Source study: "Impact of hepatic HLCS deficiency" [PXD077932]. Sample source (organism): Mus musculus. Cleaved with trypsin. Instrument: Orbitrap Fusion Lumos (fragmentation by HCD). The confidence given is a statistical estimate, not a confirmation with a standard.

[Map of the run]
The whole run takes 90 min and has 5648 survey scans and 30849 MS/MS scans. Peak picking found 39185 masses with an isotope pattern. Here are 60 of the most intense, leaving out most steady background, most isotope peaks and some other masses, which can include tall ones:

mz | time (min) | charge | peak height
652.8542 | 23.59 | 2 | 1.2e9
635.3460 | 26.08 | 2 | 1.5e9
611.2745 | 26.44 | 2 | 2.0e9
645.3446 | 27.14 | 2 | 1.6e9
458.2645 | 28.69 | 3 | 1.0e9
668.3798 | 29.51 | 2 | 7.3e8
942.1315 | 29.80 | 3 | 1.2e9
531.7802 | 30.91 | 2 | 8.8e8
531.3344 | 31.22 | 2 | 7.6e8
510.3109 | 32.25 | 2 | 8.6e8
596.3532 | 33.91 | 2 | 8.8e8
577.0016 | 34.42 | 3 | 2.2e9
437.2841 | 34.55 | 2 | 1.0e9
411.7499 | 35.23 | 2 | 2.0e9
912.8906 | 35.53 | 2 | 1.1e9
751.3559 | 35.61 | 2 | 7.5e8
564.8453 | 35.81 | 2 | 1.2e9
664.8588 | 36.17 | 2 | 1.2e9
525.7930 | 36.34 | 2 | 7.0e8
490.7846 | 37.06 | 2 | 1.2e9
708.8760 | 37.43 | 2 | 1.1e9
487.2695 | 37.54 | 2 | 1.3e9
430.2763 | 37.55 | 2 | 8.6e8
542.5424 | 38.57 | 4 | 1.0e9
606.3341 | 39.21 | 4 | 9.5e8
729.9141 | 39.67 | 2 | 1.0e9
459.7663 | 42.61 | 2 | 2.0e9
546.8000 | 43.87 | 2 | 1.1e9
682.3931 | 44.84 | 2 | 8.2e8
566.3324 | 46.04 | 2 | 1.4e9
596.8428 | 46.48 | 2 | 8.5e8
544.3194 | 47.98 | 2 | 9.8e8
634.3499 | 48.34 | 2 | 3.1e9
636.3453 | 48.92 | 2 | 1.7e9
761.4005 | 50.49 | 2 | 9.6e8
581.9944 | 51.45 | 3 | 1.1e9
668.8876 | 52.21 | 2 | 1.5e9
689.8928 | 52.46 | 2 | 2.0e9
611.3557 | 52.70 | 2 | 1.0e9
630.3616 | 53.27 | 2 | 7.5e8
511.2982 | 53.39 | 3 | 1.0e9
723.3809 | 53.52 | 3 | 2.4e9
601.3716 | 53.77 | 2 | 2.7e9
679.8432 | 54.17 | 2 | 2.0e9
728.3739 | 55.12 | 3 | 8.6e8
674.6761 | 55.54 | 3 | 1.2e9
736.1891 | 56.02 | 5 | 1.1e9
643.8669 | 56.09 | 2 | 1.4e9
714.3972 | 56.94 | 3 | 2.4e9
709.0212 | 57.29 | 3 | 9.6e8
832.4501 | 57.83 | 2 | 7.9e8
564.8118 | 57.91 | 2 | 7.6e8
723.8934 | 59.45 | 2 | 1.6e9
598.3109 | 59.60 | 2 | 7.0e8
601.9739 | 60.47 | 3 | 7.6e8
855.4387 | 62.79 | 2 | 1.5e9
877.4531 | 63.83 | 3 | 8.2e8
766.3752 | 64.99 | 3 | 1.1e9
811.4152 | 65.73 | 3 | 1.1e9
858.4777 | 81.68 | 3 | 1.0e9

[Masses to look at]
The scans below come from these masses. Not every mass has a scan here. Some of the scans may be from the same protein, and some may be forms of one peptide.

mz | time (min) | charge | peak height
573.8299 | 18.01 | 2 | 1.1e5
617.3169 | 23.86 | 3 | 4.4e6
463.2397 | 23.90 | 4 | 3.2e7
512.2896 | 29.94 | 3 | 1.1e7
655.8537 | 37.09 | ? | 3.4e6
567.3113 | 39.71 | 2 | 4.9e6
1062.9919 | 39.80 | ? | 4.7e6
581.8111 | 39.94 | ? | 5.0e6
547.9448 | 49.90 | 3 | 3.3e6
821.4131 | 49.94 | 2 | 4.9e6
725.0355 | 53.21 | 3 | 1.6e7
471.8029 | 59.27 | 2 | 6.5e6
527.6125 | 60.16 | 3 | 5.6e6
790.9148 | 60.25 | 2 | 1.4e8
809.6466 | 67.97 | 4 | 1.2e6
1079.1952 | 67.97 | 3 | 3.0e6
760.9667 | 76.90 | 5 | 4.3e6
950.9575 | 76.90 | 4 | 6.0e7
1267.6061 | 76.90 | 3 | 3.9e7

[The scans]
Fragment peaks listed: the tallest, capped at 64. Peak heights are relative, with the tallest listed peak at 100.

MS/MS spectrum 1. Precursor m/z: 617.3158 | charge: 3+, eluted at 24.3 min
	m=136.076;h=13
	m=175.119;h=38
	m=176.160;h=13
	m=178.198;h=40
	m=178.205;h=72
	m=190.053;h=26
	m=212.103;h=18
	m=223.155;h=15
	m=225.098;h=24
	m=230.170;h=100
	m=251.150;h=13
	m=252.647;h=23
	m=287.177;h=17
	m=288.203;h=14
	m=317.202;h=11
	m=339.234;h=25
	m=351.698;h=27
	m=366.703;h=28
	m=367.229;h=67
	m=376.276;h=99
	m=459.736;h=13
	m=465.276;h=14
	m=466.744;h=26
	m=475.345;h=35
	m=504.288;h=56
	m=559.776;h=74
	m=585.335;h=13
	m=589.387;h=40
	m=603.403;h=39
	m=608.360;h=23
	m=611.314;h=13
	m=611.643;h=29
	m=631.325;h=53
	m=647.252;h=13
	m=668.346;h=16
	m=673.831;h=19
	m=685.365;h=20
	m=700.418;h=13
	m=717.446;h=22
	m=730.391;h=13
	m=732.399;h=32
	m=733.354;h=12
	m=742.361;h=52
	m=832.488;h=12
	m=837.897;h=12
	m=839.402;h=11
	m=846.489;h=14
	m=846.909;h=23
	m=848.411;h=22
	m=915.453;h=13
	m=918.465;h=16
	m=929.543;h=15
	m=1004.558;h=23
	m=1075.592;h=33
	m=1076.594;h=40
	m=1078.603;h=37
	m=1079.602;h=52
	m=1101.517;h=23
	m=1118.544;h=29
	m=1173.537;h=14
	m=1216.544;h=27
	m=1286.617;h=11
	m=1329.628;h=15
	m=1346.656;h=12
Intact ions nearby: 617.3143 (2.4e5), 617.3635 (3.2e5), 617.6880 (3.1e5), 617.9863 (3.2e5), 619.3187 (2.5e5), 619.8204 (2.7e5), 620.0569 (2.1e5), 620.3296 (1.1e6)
Peptide: [TMT6plex]-HHLDGETEEERIR
Posterior probability: 99%
Source protein: Glutathione S-transferase Mu 1 (Gstm1, P10649)
Annotation:
| m/z | ion |
|---|---|
| 230.17 | cleaved tag |
| 559.78 | y9^2 |
| 367.23 | b1 |
| 504.29 | b2 |
| 742.36 | y12^2 |
| 175.12 | y1 |
| 732.40 | b4 |
| 611.64 | prec-NH3^3 |
| 1118.54 | y9 |
| 366.70 | b4^2 |
| 351.70 | y5^2 |
| 1216.54 | y10-NH3 |
| 466.74 | y7^2 |
| 339.23 | a1 |
| 252.65 | b2^2 |
| 1101.52 | y9-NH3 |
| 685.37 | y5-NH3 |
| 673.83 | y11^2 |
| 287.18 | y4^2 |
| 918.47 | b6 |
| 1329.63 | y11-NH3 |
| 223.16 | internal HL-CO |
| 288.20 | y2 |
| 611.31 | prec-H2O^3 |
| 459.74 | b6^2 |
| 915.45 | y7-NH3 |
| 251.15 | internal HL |
| 1346.66 | y11 |
| 733.35 | y12-H2O^2 |
Likely also present: [TMT6plex]-SAQDVQK[TMT6plex], 2+, precursor 617.36. Ions: y1 376.28, y3 603.40, b4 631.33, b5 730.39, y5 846.49

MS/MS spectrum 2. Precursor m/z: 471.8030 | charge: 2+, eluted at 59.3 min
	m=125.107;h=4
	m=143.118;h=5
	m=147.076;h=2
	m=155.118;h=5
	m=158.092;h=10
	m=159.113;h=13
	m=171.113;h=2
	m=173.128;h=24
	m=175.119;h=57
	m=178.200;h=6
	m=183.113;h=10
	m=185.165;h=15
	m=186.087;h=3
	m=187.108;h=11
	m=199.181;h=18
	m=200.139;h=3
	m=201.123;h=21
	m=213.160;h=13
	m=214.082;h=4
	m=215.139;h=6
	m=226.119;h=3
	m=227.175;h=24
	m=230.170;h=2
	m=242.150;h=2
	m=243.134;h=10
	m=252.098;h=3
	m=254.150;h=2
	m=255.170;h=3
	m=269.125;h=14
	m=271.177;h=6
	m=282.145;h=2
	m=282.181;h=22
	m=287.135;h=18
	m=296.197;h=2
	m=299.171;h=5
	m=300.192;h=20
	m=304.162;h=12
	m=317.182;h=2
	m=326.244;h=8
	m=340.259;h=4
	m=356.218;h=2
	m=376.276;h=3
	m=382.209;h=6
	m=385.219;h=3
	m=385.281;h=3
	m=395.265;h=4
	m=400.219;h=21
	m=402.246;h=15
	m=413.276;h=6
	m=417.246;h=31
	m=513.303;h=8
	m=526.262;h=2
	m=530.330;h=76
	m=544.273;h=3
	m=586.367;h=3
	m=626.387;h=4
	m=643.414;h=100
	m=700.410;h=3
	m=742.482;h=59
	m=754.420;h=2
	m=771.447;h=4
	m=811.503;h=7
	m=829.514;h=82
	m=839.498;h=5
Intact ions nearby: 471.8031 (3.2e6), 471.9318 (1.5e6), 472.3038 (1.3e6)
Peptide: LSVLLLER
Posterior probability: 99%
Source protein: Triokinase/FMN cyclase (Tkfc, Q8VC30)
Annotation:
| m/z | ion |
|---|---|
| 643.41 | y5 |
| 829.51 | y7 |
| 530.33 | y4 |
| 742.48 | y6 |
| 175.12 | y1 |
| 417.25 | y3 |
| 173.13 | a2 |
| 227.18 | internal LL |
| 282.18 | b3-H2O |
| 201.12 | b2 |
| 400.22 | y3-NH3 |
| 300.19 | b3 |
| 287.14 | y2-NH3 |
| 199.18 | internal LL-CO |
| 185.17 | internal VL-CO |
| 159.11 | internal SV-CO |
| 213.16 | internal VL |
| 304.16 | y2 |
| 187.11 | internal SV |
| 243.13 | internal LE |
| 183.11 | b2-H2O |
| 158.09 | y1-NH3 |
| 513.30 | y4-NH3 |
| 326.24 | internal VLL |
| 811.50 | y7-H2O |
| 413.28 | b4 |
| 215.14 | internal LE-CO |
| 626.39 | y5-NH3 |
| 395.27 | b4-H2O |
| 340.26 | internal LLL |
| 385.28 | a4 |
| 356.22 | internal LLE |

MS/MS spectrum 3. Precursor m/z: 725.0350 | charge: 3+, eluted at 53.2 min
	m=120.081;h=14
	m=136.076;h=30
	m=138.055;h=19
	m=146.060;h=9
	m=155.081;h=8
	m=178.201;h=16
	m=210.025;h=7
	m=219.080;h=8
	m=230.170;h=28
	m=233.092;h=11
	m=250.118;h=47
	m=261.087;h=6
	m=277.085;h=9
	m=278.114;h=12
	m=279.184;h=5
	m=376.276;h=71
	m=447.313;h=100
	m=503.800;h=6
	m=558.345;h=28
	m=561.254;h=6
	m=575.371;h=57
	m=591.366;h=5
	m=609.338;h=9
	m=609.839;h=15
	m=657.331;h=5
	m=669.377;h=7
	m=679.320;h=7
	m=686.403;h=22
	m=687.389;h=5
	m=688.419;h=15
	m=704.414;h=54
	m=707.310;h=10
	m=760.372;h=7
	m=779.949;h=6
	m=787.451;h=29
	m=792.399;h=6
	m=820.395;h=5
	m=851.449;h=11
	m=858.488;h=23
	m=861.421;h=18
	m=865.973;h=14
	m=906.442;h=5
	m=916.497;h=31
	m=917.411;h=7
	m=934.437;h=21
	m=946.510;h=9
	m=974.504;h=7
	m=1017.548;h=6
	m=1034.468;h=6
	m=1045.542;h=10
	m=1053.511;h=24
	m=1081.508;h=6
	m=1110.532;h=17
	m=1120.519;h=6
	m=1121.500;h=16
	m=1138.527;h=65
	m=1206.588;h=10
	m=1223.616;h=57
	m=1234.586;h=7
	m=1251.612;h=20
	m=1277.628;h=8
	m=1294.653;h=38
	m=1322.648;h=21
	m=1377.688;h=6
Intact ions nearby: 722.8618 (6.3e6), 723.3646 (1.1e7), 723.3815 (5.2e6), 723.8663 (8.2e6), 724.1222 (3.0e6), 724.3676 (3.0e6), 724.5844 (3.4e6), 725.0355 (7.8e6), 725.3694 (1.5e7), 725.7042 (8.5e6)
Peptide: NYTGDRLNFGLAM[Oxidation]EQAK[TMT6plex]
Posterior probability: 99%
Source protein: Triokinase/FMN cyclase (Tkfc, Q8VC30)
Annotation:
| m/z | ion |
|---|---|
| 447.31 | y2 |
| 376.28 | y1 |
| 1138.53 | b10 |
| 575.37 | y3 |
| 1223.62 | a11 |
| 704.41 | y4 |
| 250.12 | a2 |
| 1294.65 | a12 |
| 136.08 | immonium Y |
| 787.45 | y5-CH4SO |
| 558.35 | y3-NH3 |
| 230.17 | cleaved tag |
| 1053.51 | a9 |
| 858.49 | y6-CH4SO |
| 686.40 | y4-H2O |
| 1322.65 | b12 |
| 934.44 | b8 |
| 1251.61 | b11 |
| 1110.53 | a10 |
| 1121.50 | b10-NH3 |
| 120.08 | immonium F |
| 278.11 | b2 |
| 851.45 | y5 |
| 707.31 | b6 |
| 277.09 | internal M[Oxidation]E |
| 219.08 | internal AM[Oxidation] |
| 679.32 | a6 |
| 1234.59 | b11-NH3 |
| 917.41 | b8-NH3 |
| 1120.52 | b10-H2O |
| 1081.51 | b9 |
| 561.25 | b10-NH3^2 |
| 261.09 | b2-NH3 |
| 792.40 | a7 |
| 820.40 | b7 |
| 906.44 | a8 |
| 687.39 | y4-NH3 |

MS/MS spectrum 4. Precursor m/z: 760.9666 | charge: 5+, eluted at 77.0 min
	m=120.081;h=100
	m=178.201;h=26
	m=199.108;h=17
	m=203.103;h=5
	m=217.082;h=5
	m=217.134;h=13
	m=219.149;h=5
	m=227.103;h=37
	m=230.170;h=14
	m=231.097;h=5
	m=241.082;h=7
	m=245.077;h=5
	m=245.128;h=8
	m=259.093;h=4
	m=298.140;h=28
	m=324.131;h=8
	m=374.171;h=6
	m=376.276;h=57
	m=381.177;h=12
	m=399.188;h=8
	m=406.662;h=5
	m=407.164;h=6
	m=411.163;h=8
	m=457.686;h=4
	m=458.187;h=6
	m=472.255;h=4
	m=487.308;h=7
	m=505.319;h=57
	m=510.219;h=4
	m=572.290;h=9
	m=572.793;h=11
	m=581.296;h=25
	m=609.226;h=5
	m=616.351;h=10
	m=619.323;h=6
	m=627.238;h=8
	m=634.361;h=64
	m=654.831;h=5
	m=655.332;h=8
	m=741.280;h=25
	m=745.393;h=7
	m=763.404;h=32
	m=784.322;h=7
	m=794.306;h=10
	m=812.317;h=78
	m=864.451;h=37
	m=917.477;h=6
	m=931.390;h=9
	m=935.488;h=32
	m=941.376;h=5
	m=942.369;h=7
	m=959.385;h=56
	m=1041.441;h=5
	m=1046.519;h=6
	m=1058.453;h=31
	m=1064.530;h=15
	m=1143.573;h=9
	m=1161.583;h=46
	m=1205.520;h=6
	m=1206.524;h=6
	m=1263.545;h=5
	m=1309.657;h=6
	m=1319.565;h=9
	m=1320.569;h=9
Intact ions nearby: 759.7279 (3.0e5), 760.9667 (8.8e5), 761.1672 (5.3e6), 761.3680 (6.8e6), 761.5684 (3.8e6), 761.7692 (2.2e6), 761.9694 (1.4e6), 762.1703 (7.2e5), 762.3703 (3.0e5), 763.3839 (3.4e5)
Peptide: ADHSSENAFVFGGPFLTDESSLLAFPEATEEEK[TMT6plex]
Posterior probability: 99%
Source protein: Carboxylesterase 3A (Ces3a, Q63880)
Annotation:
| m/z | ion |
|---|---|
| 120.08 | immonium F |
| 812.32 | b8 |
| 634.36 | y3 |
| 376.28 | y1 |
| 505.32 | y2 |
| 959.39 | b9 |
| 1161.58 | y8 |
| 227.10 | internal PE |
| 864.45 | y5 |
| 935.49 | y6 |
| 763.40 | y4 |
| 1058.45 | b10 |
| 298.14 | internal PEA |
| 741.28 | b7 |
| 581.30 | y8^2 |
| 199.11 | internal PE-CO |
| 1064.53 | y7 |
| 230.17 | cleaved tag |
| 217.13 | internal PF-CO |
| 572.79 | y8-H2O^2 13C |
| 616.35 | y3-H2O |
| 794.31 | b8-H2O |
| 1320.57 | b13 13C |
| 931.39 | a9 |
| 1319.57 | b13 |
| 572.29 | y8-H2O^2 |
| 1143.57 | y8-H2O |
| 245.13 | internal PF |
| 324.13 | b3 |
| 627.24 | b6 |
| 411.16 | b4 |
| 399.19 | internal PEAT |
| 487.31 | y2-H2O |
| 241.08 | internal EE-H2O |
| 745.39 | y4-H2O |
| 784.32 | a8 |
| 1206.52 | b11 13C |
| 374.17 | internal FPE |
| 1046.52 | y7-H2O |
| 917.48 | y6-H2O |
| 1205.52 | b11 |
| 231.10 | internal TE |
| 406.66 | b8^2 |
| 941.38 | b9-H2O |
| 654.83 | y9^2 |
| 609.23 | b6-H2O |
| 203.10 | internal TE-CO |
| 217.08 | internal SE |
| 245.08 | internal DE |
| 259.09 | internal EE |

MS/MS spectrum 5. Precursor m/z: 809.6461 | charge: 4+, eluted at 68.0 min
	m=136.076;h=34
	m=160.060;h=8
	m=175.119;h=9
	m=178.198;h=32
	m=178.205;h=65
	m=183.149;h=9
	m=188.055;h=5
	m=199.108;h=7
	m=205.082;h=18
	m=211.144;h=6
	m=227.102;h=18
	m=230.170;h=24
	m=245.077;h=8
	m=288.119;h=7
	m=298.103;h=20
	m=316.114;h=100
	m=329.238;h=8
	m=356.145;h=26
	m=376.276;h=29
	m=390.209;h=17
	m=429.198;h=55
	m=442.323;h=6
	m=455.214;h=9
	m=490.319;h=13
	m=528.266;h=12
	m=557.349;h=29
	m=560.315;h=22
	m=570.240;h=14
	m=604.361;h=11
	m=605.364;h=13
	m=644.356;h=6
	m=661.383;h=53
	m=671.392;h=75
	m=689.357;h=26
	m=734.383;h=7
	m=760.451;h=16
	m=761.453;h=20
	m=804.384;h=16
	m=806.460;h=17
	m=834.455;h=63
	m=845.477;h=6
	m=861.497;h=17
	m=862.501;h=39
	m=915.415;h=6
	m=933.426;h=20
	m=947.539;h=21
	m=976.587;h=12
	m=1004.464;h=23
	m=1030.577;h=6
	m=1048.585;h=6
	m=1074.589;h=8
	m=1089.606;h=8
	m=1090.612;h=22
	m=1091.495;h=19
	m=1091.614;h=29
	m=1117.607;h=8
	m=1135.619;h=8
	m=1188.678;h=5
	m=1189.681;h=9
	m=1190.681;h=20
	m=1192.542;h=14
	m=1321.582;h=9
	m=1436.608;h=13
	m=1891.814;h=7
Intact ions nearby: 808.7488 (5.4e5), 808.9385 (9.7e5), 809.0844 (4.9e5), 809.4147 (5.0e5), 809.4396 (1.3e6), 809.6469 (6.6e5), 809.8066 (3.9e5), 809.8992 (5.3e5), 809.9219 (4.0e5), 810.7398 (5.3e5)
Peptide: [TMT6plex]-VLDNYLTSPLPEEVDETSAEDEGISQR
Posterior probability: 99%
Source protein: Chloride intracellular channel protein 1 (Clic1, Q9Z1Q5)
Annotation:
| m/z | ion |
|---|---|
| 316.11 | internal AED |
| 671.39 | b4 |
| 834.46 | b5 |
| 136.08 | immonium Y |
| 557.35 | b3 |
| 689.36 | y6 |
| 356.15 | internal PEE |
| 230.17 | cleaved tag |
| 1004.46 | y9 |
| 560.32 | y5 |
| 947.54 | b6 |
| 933.43 | y8 |
| 298.10 | internal AED-H2O |
| 1091.50 | y10 |
| 390.21 | y3 |
| 806.46 | a5 |
| 804.38 | y7 |
| 570.24 | internal PEEVD |
| 1192.54 | y11 |
| 1436.61 | y13 |
| 455.21 | internal PEEV |
| 175.12 | y1 |
| 1321.58 | y12 |
| 329.24 | b1 |
| 1117.61 | b8-H2O |
| 1135.62 | b8 |
| 288.12 | internal SAE |
| 915.42 | y8-H2O |
| 1030.58 | b7-H2O |
| 442.32 | b2 |
| 1048.59 | b7 |

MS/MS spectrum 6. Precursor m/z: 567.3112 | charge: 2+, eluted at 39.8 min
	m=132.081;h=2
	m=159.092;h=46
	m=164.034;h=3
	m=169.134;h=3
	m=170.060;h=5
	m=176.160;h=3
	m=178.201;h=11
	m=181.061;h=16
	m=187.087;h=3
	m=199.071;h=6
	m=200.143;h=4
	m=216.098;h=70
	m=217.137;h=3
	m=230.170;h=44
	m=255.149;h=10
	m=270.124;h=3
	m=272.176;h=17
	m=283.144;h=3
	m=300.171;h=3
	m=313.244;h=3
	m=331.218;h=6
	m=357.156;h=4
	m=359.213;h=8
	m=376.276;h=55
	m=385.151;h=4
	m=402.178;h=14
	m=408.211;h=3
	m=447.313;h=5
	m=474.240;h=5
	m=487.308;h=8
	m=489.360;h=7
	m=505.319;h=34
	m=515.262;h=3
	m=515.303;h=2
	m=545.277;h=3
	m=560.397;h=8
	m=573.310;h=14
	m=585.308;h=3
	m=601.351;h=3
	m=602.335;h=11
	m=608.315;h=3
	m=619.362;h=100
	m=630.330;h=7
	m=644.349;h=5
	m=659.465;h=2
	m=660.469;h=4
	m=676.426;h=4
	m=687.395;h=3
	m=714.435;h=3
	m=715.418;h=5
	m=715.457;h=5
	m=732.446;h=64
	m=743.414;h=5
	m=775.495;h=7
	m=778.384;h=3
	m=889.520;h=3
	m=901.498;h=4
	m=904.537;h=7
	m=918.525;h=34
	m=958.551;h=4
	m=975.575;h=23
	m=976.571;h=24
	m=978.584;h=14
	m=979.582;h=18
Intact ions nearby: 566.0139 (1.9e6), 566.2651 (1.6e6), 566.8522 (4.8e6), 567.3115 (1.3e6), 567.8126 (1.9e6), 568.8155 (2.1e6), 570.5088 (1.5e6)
Peptide: SQWLNEK[TMT6plex]
Posterior probability: 99%
Source protein: Glutathione S-transferase Mu 1 (Gstm1, P10649) (or a close relative)
Annotation:
| m/z | ion |
|---|---|
| 619.36 | y3 |
| 216.10 | b2 |
| 732.45 | y4 |
| 376.28 | y1 |
| 159.09 | immonium W |
| 230.17 | cleaved tag |
| 918.53 | y5 |
| 505.32 | y2 |
| 272.18 | internal WL-CO |
| 402.18 | b3 |
| 602.34 | y3-NH3 |
| 487.31 | y2-H2O |
| 199.07 | b2-NH3 |
| 715.42 | y4-NH3 |
| 385.15 | b3-NH3 |
| 901.50 | y5-NH3 |
| 300.17 | internal WL |
| 601.35 | y3-H2O |
| 515.26 | b4 |
| 714.44 | y4-H2O |

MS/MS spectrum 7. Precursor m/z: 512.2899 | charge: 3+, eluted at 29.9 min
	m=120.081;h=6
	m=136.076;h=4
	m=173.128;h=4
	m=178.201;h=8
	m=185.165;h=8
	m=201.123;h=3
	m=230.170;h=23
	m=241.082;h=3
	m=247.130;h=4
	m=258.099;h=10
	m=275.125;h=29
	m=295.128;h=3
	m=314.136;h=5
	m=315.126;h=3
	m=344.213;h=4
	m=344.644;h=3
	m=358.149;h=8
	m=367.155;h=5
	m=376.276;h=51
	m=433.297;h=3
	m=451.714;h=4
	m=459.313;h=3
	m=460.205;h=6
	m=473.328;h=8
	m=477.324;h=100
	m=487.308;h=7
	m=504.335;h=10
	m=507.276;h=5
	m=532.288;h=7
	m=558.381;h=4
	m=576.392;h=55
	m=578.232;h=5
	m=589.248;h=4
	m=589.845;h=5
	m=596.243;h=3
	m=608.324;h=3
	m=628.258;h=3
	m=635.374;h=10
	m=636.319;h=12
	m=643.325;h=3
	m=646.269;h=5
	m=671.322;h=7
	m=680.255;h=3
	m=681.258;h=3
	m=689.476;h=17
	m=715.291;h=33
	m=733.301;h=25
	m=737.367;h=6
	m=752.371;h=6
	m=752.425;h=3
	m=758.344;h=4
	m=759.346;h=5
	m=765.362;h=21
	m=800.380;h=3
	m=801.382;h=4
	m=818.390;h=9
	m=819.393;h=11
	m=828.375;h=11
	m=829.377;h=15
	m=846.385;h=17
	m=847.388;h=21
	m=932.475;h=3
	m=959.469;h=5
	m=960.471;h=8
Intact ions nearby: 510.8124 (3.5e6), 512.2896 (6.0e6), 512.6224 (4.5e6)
Peptide: HHGQEGSILVTK[TMT6plex]
Posterior probability: 99%
Source protein: Mannose-1-phosphate guanylyltransferase catalytic subunit beta (Gmppb, Q8BTZ7)
Annotation:
| m/z | ion |
|---|---|
| 477.32 | y2 |
| 576.39 | y3 |
| 376.28 | y1 |
| 715.29 | b7-H2O |
| 275.13 | b2 |
| 733.30 | b7 |
| 230.17 | cleaved tag |
| 846.39 | b8 |
| 689.48 | y4 |
| 828.38 | b8-H2O |
| 818.39 | a8 |
| 358.15 | b7-H2O^2 |
| 460.21 | b4 |
| 646.27 | b6 |
| 367.16 | b7^2 |
| 959.47 | b9 |
| 314.14 | b3-H2O |
| 247.13 | a2 |
| 558.38 | y3-H2O |
| 173.13 | internal SI-CO |
| 589.25 | b5 |
| 295.13 | b5^2 |
| 459.31 | y2-H2O |
| 315.13 | b6-NH3^2 |
| 628.26 | b6-H2O |
| 201.12 | internal SI |

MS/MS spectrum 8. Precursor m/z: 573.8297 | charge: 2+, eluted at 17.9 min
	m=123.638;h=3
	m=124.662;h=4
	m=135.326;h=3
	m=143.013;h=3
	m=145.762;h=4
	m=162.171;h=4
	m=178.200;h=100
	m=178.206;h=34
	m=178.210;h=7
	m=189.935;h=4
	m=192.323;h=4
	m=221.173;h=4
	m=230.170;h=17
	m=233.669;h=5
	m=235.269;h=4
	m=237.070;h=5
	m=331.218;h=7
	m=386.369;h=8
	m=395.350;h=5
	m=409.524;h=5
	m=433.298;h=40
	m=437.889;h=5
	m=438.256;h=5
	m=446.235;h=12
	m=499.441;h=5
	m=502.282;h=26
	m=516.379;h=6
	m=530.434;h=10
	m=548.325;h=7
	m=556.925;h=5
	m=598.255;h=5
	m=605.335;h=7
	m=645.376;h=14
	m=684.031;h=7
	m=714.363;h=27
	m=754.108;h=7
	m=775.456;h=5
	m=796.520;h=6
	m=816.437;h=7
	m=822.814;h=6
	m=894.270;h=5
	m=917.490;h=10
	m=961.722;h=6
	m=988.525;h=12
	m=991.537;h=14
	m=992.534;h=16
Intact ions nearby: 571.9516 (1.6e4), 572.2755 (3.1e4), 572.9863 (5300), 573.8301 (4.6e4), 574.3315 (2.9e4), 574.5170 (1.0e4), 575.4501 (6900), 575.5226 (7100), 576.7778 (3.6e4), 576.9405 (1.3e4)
Peptide: [TMT6plex]-TGNPN[Deamidated]GK[TMT6plex]
Posterior probability: 95%
Source protein: Carboxylesterase 3A (Ces3a, Q63880) (or a close relative)
Annotation:
| m/z | ion |
|---|---|
| 433.30 | y2 |
| 714.36 | b5 |
| 502.28 | b3 |
| 230.17 | cleaved tag |
| 645.38 | y4 |
| 548.33 | y3 |
| 816.44 | y6 |
| 331.22 | b1 |

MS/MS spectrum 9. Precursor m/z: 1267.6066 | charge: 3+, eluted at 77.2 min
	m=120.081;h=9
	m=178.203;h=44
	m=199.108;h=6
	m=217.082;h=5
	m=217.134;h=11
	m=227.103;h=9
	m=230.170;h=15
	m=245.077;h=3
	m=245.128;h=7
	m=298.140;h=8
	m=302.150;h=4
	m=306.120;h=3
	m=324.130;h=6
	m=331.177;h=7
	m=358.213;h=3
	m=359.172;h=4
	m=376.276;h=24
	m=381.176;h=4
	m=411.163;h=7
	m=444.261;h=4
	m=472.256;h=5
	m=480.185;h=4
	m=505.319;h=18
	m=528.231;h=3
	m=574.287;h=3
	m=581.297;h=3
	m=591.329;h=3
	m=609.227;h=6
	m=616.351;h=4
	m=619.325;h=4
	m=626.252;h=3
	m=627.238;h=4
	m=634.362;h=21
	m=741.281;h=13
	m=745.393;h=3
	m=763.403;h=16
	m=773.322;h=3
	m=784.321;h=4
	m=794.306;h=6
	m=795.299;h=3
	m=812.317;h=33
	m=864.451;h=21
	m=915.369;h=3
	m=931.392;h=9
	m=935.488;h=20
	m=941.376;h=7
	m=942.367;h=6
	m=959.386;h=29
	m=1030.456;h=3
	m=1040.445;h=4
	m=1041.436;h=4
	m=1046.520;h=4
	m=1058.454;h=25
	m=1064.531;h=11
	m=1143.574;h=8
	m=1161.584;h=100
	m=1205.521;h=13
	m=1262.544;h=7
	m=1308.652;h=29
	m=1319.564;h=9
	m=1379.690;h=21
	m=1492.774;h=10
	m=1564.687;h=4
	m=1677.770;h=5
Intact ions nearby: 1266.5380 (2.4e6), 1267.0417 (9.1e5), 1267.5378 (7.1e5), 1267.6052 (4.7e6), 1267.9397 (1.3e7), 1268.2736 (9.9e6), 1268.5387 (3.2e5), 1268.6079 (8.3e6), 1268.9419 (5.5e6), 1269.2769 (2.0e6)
The same neutral mass as scan 4, at another charge and at about the same time. The peaks in common include that scan's y2, y3, y4, y5, y6, y7, y8 and y8^2.
Peptide: ADHSSENAFVFGGPFLTDESSLLAFPEATEEEK[TMT6plex]
Posterior probability: 99%
Source protein: Carboxylesterase 3A (Ces3a, Q63880)
Annotation:
| m/z | ion |
|---|---|
| 1161.58 | y8 |
| 812.32 | b8 |
| 1308.65 | y9 |
| 959.39 | b9 |
| 1058.45 | b10 |
| 376.28 | y1 |
| 634.36 | y3 |
| 1379.69 | y10 |
| 864.45 | y5 |
| 935.49 | y6 |
| 505.32 | y2 |
| 763.40 | y4 |
| 230.17 | cleaved tag |
| 741.28 | b7 |
| 1205.52 | b11 |
| 217.13 | internal PF-CO |
| 1064.53 | y7 |
| 1492.77 | y11 |
| 227.10 | internal PE |
| 120.08 | immonium F |
| 1319.56 | b13 |
| 931.39 | a9 |
| 1143.57 | y8-H2O |
| 298.14 | internal PEA |
| 245.13 | internal PF |
| 941.38 | b9-H2O |
| 1262.54 | b12 |
| 411.16 | b4 |
| 324.13 | b3 |
| 794.31 | b8-H2O |
| 942.37 | b9-NH3 |
| 609.23 | b6-H2O |
| 199.11 | internal PE-CO |
| 217.08 | internal SE |
| 1041.44 | b10-NH3 |
| 1046.52 | y7-H2O |
| 627.24 | b6 |
| 784.32 | a8 |
| 302.15 | internal GPF |
| 359.17 | internal FGGP |
| 1040.45 | b10-H2O |
| 480.19 | b5-H2O |
| 616.35 | y3-H2O |
| 574.29 | internal PFLTD |
| 245.08 | internal DE |
| 1030.46 | a10 |
| 358.21 | internal PFL |
| 528.23 | internal PEATE |
| 306.12 | b3-H2O |
| 745.39 | y4-H2O |
| 581.30 | y8^2 |

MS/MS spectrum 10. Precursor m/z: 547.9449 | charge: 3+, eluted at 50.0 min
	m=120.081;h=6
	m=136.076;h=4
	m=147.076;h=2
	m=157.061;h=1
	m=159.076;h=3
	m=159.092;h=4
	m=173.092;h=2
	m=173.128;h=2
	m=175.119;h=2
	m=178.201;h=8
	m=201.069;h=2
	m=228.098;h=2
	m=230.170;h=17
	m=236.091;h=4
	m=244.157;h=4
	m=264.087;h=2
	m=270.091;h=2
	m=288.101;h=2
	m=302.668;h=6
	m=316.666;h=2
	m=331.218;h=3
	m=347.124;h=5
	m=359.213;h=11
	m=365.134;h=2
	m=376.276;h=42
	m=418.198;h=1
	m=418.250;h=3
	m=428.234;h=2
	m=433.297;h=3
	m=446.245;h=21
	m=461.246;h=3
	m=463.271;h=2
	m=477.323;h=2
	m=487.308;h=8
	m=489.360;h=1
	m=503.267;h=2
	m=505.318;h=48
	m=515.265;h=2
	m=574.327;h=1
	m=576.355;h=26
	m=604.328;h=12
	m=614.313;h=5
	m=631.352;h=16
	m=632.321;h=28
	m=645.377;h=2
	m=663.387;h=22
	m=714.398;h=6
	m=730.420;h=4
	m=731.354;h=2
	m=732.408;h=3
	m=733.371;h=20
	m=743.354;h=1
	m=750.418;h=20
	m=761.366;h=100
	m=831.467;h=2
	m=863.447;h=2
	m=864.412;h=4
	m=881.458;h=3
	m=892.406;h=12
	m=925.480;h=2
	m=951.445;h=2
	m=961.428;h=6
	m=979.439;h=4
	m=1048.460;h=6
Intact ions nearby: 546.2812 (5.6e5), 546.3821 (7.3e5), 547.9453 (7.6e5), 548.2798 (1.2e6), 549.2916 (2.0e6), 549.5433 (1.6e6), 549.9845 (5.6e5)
Peptide: [TMT6plex]-ESWEMSSAEK[TMT6plex]
Posterior probability: 99%
Source protein: Peptidyl-prolyl cis-trans isomerase FKBP4 (Fkbp4, P30416)
Annotation:
| m/z | ion |
|---|---|
| 761.37 | b4 |
| 505.32 | y2 |
| 376.28 | y1 |
| 632.32 | b3 |
| 576.36 | y3 |
| 663.39 | y4 |
| 446.25 | b2 |
| 733.37 | a4 |
| 750.42 | y5 |
| 230.17 | cleaved tag |
| 892.41 | b5 |
| 604.33 | a3 |
| 359.21 | b1 |
| 487.31 | y2-H2O |
| 1048.46 | b7-H2O |
| 961.43 | b6-H2O |
| 614.31 | b3-H2O |
| 864.41 | a5 |
| 979.44 | b6 |
| 159.09 | immonium W |
| 244.16 | y2-H2O^2 |
| 331.22 | a1 |
| 418.25 | a2 |
| 732.41 | y5-H2O |
| 881.46 | y6 |
| 159.08 | internal SA |
| 645.38 | y4-H2O |
| 951.45 | a6 |
| 863.45 | y6-H2O |
| 428.23 | b2-H2O |
| 743.35 | b4-H2O |

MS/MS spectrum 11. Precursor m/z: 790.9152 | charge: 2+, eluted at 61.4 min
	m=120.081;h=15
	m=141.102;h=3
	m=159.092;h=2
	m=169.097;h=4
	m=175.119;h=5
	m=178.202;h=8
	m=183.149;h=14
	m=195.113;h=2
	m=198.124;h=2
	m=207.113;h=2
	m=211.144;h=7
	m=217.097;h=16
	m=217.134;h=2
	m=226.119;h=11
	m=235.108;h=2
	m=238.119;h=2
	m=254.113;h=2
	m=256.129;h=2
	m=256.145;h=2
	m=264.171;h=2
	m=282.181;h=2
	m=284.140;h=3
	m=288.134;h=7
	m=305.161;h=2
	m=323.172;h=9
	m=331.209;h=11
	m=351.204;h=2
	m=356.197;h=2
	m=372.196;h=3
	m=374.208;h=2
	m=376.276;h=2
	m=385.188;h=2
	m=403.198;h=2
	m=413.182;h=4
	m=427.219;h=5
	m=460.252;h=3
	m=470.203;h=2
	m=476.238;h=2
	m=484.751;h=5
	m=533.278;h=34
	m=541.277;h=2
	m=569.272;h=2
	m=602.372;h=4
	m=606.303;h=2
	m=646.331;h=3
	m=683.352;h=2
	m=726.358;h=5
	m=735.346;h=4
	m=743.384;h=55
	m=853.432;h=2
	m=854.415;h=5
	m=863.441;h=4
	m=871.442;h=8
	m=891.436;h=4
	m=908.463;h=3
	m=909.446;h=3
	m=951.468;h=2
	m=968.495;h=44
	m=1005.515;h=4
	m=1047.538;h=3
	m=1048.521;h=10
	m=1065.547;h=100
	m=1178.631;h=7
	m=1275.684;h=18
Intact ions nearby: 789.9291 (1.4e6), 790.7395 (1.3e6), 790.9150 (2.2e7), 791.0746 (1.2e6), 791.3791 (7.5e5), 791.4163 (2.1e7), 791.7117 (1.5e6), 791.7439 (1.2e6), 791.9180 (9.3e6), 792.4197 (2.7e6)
Peptide: FSAPLPPQPWEGVR
Posterior probability: 99%
Source protein: Carboxylesterase 3A (Ces3a, Q63880) (or a close relative)
Annotation:
| m/z | ion |
|---|---|
| 1065.55 | y9 |
| 743.38 | y6 |
| 968.50 | y8 |
| 533.28 | y9^2 |
| 1275.68 | y11 |
| 217.10 | b2-H2O |
| 120.08 | immonium F |
| 183.15 | internal PL-CO |
| 226.12 | internal PQ |
| 331.21 | y3 |
| 1048.52 | y9-NH3 |
| 323.17 | internal PPQ |
| 871.44 | y7 |
| 288.13 | b3-H2O |
| 1178.63 | y10 |
| 211.14 | internal PL |
| 854.42 | y7-NH3 |
| 175.12 | y1 |
| 726.36 | y6-NH3 |
| 427.22 | y7-H2O^2 |
| 484.75 | y8^2 |
| 735.35 | internal PPQPWE |
| 169.10 | internal AP |
| 413.18 | internal PWE |
| 1047.54 | y9-H2O |
| 646.33 | y5 |
| 460.25 | y4 |
| 141.10 | internal AP-CO |
| 284.14 | internal PW |
| 198.12 | internal PQ-CO |
| 235.11 | b2 |
| 951.47 | y8-NH3 |
| 207.11 | a2 |
| 385.19 | b4-H2O |
| 569.27 | internal PWEGV |
| 403.20 | b4 |
| 853.43 | y7-H2O |
| 606.30 | internal PPQPW |
| 256.13 | internal SAP |
| 238.12 | internal SAP-H2O |
| 159.09 | immonium W |
| 476.24 | y8-NH3^2 |
| 256.15 | internal PW-CO |
| 282.18 | internal APL |
| 470.20 | internal PWEG |
| 195.11 | internal PP |

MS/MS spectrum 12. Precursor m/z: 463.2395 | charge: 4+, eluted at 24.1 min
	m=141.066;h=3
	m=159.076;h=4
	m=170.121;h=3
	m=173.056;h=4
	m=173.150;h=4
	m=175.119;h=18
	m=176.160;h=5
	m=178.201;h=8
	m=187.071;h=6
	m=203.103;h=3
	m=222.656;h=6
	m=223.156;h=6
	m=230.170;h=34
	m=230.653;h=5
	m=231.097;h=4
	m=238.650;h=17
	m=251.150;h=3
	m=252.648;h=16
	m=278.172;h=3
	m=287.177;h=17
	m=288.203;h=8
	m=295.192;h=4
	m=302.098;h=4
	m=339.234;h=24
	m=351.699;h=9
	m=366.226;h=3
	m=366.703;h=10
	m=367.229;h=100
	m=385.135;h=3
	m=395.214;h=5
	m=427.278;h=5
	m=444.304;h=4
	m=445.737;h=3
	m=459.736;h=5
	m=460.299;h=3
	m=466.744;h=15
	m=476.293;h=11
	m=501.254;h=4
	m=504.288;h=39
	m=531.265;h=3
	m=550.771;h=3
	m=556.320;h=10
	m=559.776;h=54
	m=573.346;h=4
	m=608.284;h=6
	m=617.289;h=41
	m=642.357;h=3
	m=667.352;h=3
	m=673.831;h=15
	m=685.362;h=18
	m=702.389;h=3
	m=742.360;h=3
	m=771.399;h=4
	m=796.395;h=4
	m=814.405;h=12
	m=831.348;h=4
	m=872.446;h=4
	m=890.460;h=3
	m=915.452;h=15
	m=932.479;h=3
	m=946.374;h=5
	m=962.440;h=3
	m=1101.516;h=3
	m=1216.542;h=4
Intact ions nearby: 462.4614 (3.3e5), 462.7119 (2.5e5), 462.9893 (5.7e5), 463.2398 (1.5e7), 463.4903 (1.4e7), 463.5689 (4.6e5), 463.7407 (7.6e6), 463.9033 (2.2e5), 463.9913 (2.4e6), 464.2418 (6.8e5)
Same neutral mass as scan 1, at another charge and at about the same time. Recurring here: that scan's y1, y2, y4^2, y5^2, y7^2, y9^2, y11^2 and y12^2.
Peptide: [TMT6plex]-HHLDGETEEERIR
Posterior probability: 99%
Source protein: Glutathione S-transferase Mu 1 (Gstm1, P10649)
Annotation:
| m/z | ion |
|---|---|
| 367.23 | b1 |
| 559.78 | y9^2 |
| 617.29 | y10^2 |
| 504.29 | b2 |
| 230.17 | cleaved tag |
| 339.23 | a1 |
| 685.36 | y5-NH3 |
| 175.12 | y1 |
| 287.18 | y4^2 |
| 252.65 | b2^2 |
| 915.45 | y7-NH3 |
| 673.83 | y11^2 |
| 466.74 | y7^2 |
| 814.41 | y6-NH3 |
| 476.29 | a2 |
| 366.70 | b4^2 |
| 556.32 | y4-NH3 |
| 351.70 | y5^2 |
| 288.20 | y2 |
| 223.16 | internal HL-CO |
| 222.66 | y3^2 |
| 608.28 | y10-H2O^2 |
| 187.07 | internal GE |
| 427.28 | y3-NH3 |
| 459.74 | b6^2 |
| 395.21 | b5^2 |
| 231.10 | internal ET |
| 501.25 | b7-H2O^2 |
| 302.10 | internal DGE |
| 173.06 | internal DG |
| 444.30 | y3 |
| 1216.54 | y10-NH3 |
| 573.35 | y4 |
| 159.08 | internal GE-CO |
| 203.10 | internal ET-CO |
| 550.77 | y9-H2O^2 |
| 702.39 | y5 |
| 932.48 | y7 |
| 251.15 | internal HL |
| 1101.52 | y9-NH3 |
| 742.36 | y12^2 |
| 531.27 | y8^2 |
| 278.17 | y4-H2O^2 |

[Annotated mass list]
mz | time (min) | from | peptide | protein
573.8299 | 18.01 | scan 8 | [TMT6plex]-TGNPN[Deamidated]GK[TMT6plex] | Ces3a (or a close relative)
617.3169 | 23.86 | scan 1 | [TMT6plex]-HHLDGETEEERIR | Gstm1
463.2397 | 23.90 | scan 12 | [TMT6plex]-HHLDGETEEERIR | Gstm1
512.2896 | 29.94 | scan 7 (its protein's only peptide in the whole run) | HHGQEGSILVTK[TMT6plex] | Gmppb (rests on one peptide)
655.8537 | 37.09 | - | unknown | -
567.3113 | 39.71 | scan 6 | SQWLNEK[TMT6plex] | Gstm1 (or a close relative)
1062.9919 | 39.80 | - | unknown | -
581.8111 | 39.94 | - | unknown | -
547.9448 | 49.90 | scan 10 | [TMT6plex]-ESWEMSSAEK[TMT6plex] | Fkbp4
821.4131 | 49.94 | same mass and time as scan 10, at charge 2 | [TMT6plex]-ESWEMSSAEK[TMT6plex] | Fkbp4
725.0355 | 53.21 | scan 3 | NYTGDRLNFGLAM[Oxidation]EQAK[TMT6plex] | Tkfc
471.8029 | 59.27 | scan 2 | LSVLLLER | Tkfc
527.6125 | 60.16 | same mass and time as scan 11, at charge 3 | FSAPLPPQPWEGVR | Ces3a (or a close relative)
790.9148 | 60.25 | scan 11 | FSAPLPPQPWEGVR | Ces3a (or a close relative)
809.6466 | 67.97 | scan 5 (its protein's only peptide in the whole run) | [TMT6plex]-VLDNYLTSPLPEEVDETSAEDEGISQR | Clic1 (rests on one peptide)
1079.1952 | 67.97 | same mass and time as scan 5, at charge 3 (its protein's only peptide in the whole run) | [TMT6plex]-VLDNYLTSPLPEEVDETSAEDEGISQR | Clic1 (rests on one peptide)
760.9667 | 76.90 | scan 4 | ADHSSENAFVFGGPFLTDESSLLAFPEATEEEK[TMT6plex] | Ces3a
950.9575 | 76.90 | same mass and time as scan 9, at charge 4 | ADHSSENAFVFGGPFLTDESSLLAFPEATEEEK[TMT6plex] | Ces3a
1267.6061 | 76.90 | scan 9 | ADHSSENAFVFGGPFLTDESSLLAFPEATEEEK[TMT6plex] | Ces3a

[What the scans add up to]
- Scans 1, 6 and 12: 2 peptides of Glutathione S-transferase Mu 1 (Gstm1, P10649). These scans cover residues 44-50 and 84-96 of its 218 residues. 1 of the peptides could also come from a close relative.
- Scans 2 and 3: 2 peptides of Triokinase/FMN cyclase (Tkfc, Q8VC30). These scans cover residues 110-126 and 435-442 of its 578 residues.
- Scans 4, 8, 9 and 11: 3 peptides of Carboxylesterase 3A (Ces3a, Q63880). These scans cover residues 78-91, 458-490 and 506-512 of its 571 residues. 2 of the peptides could also come from a close relative.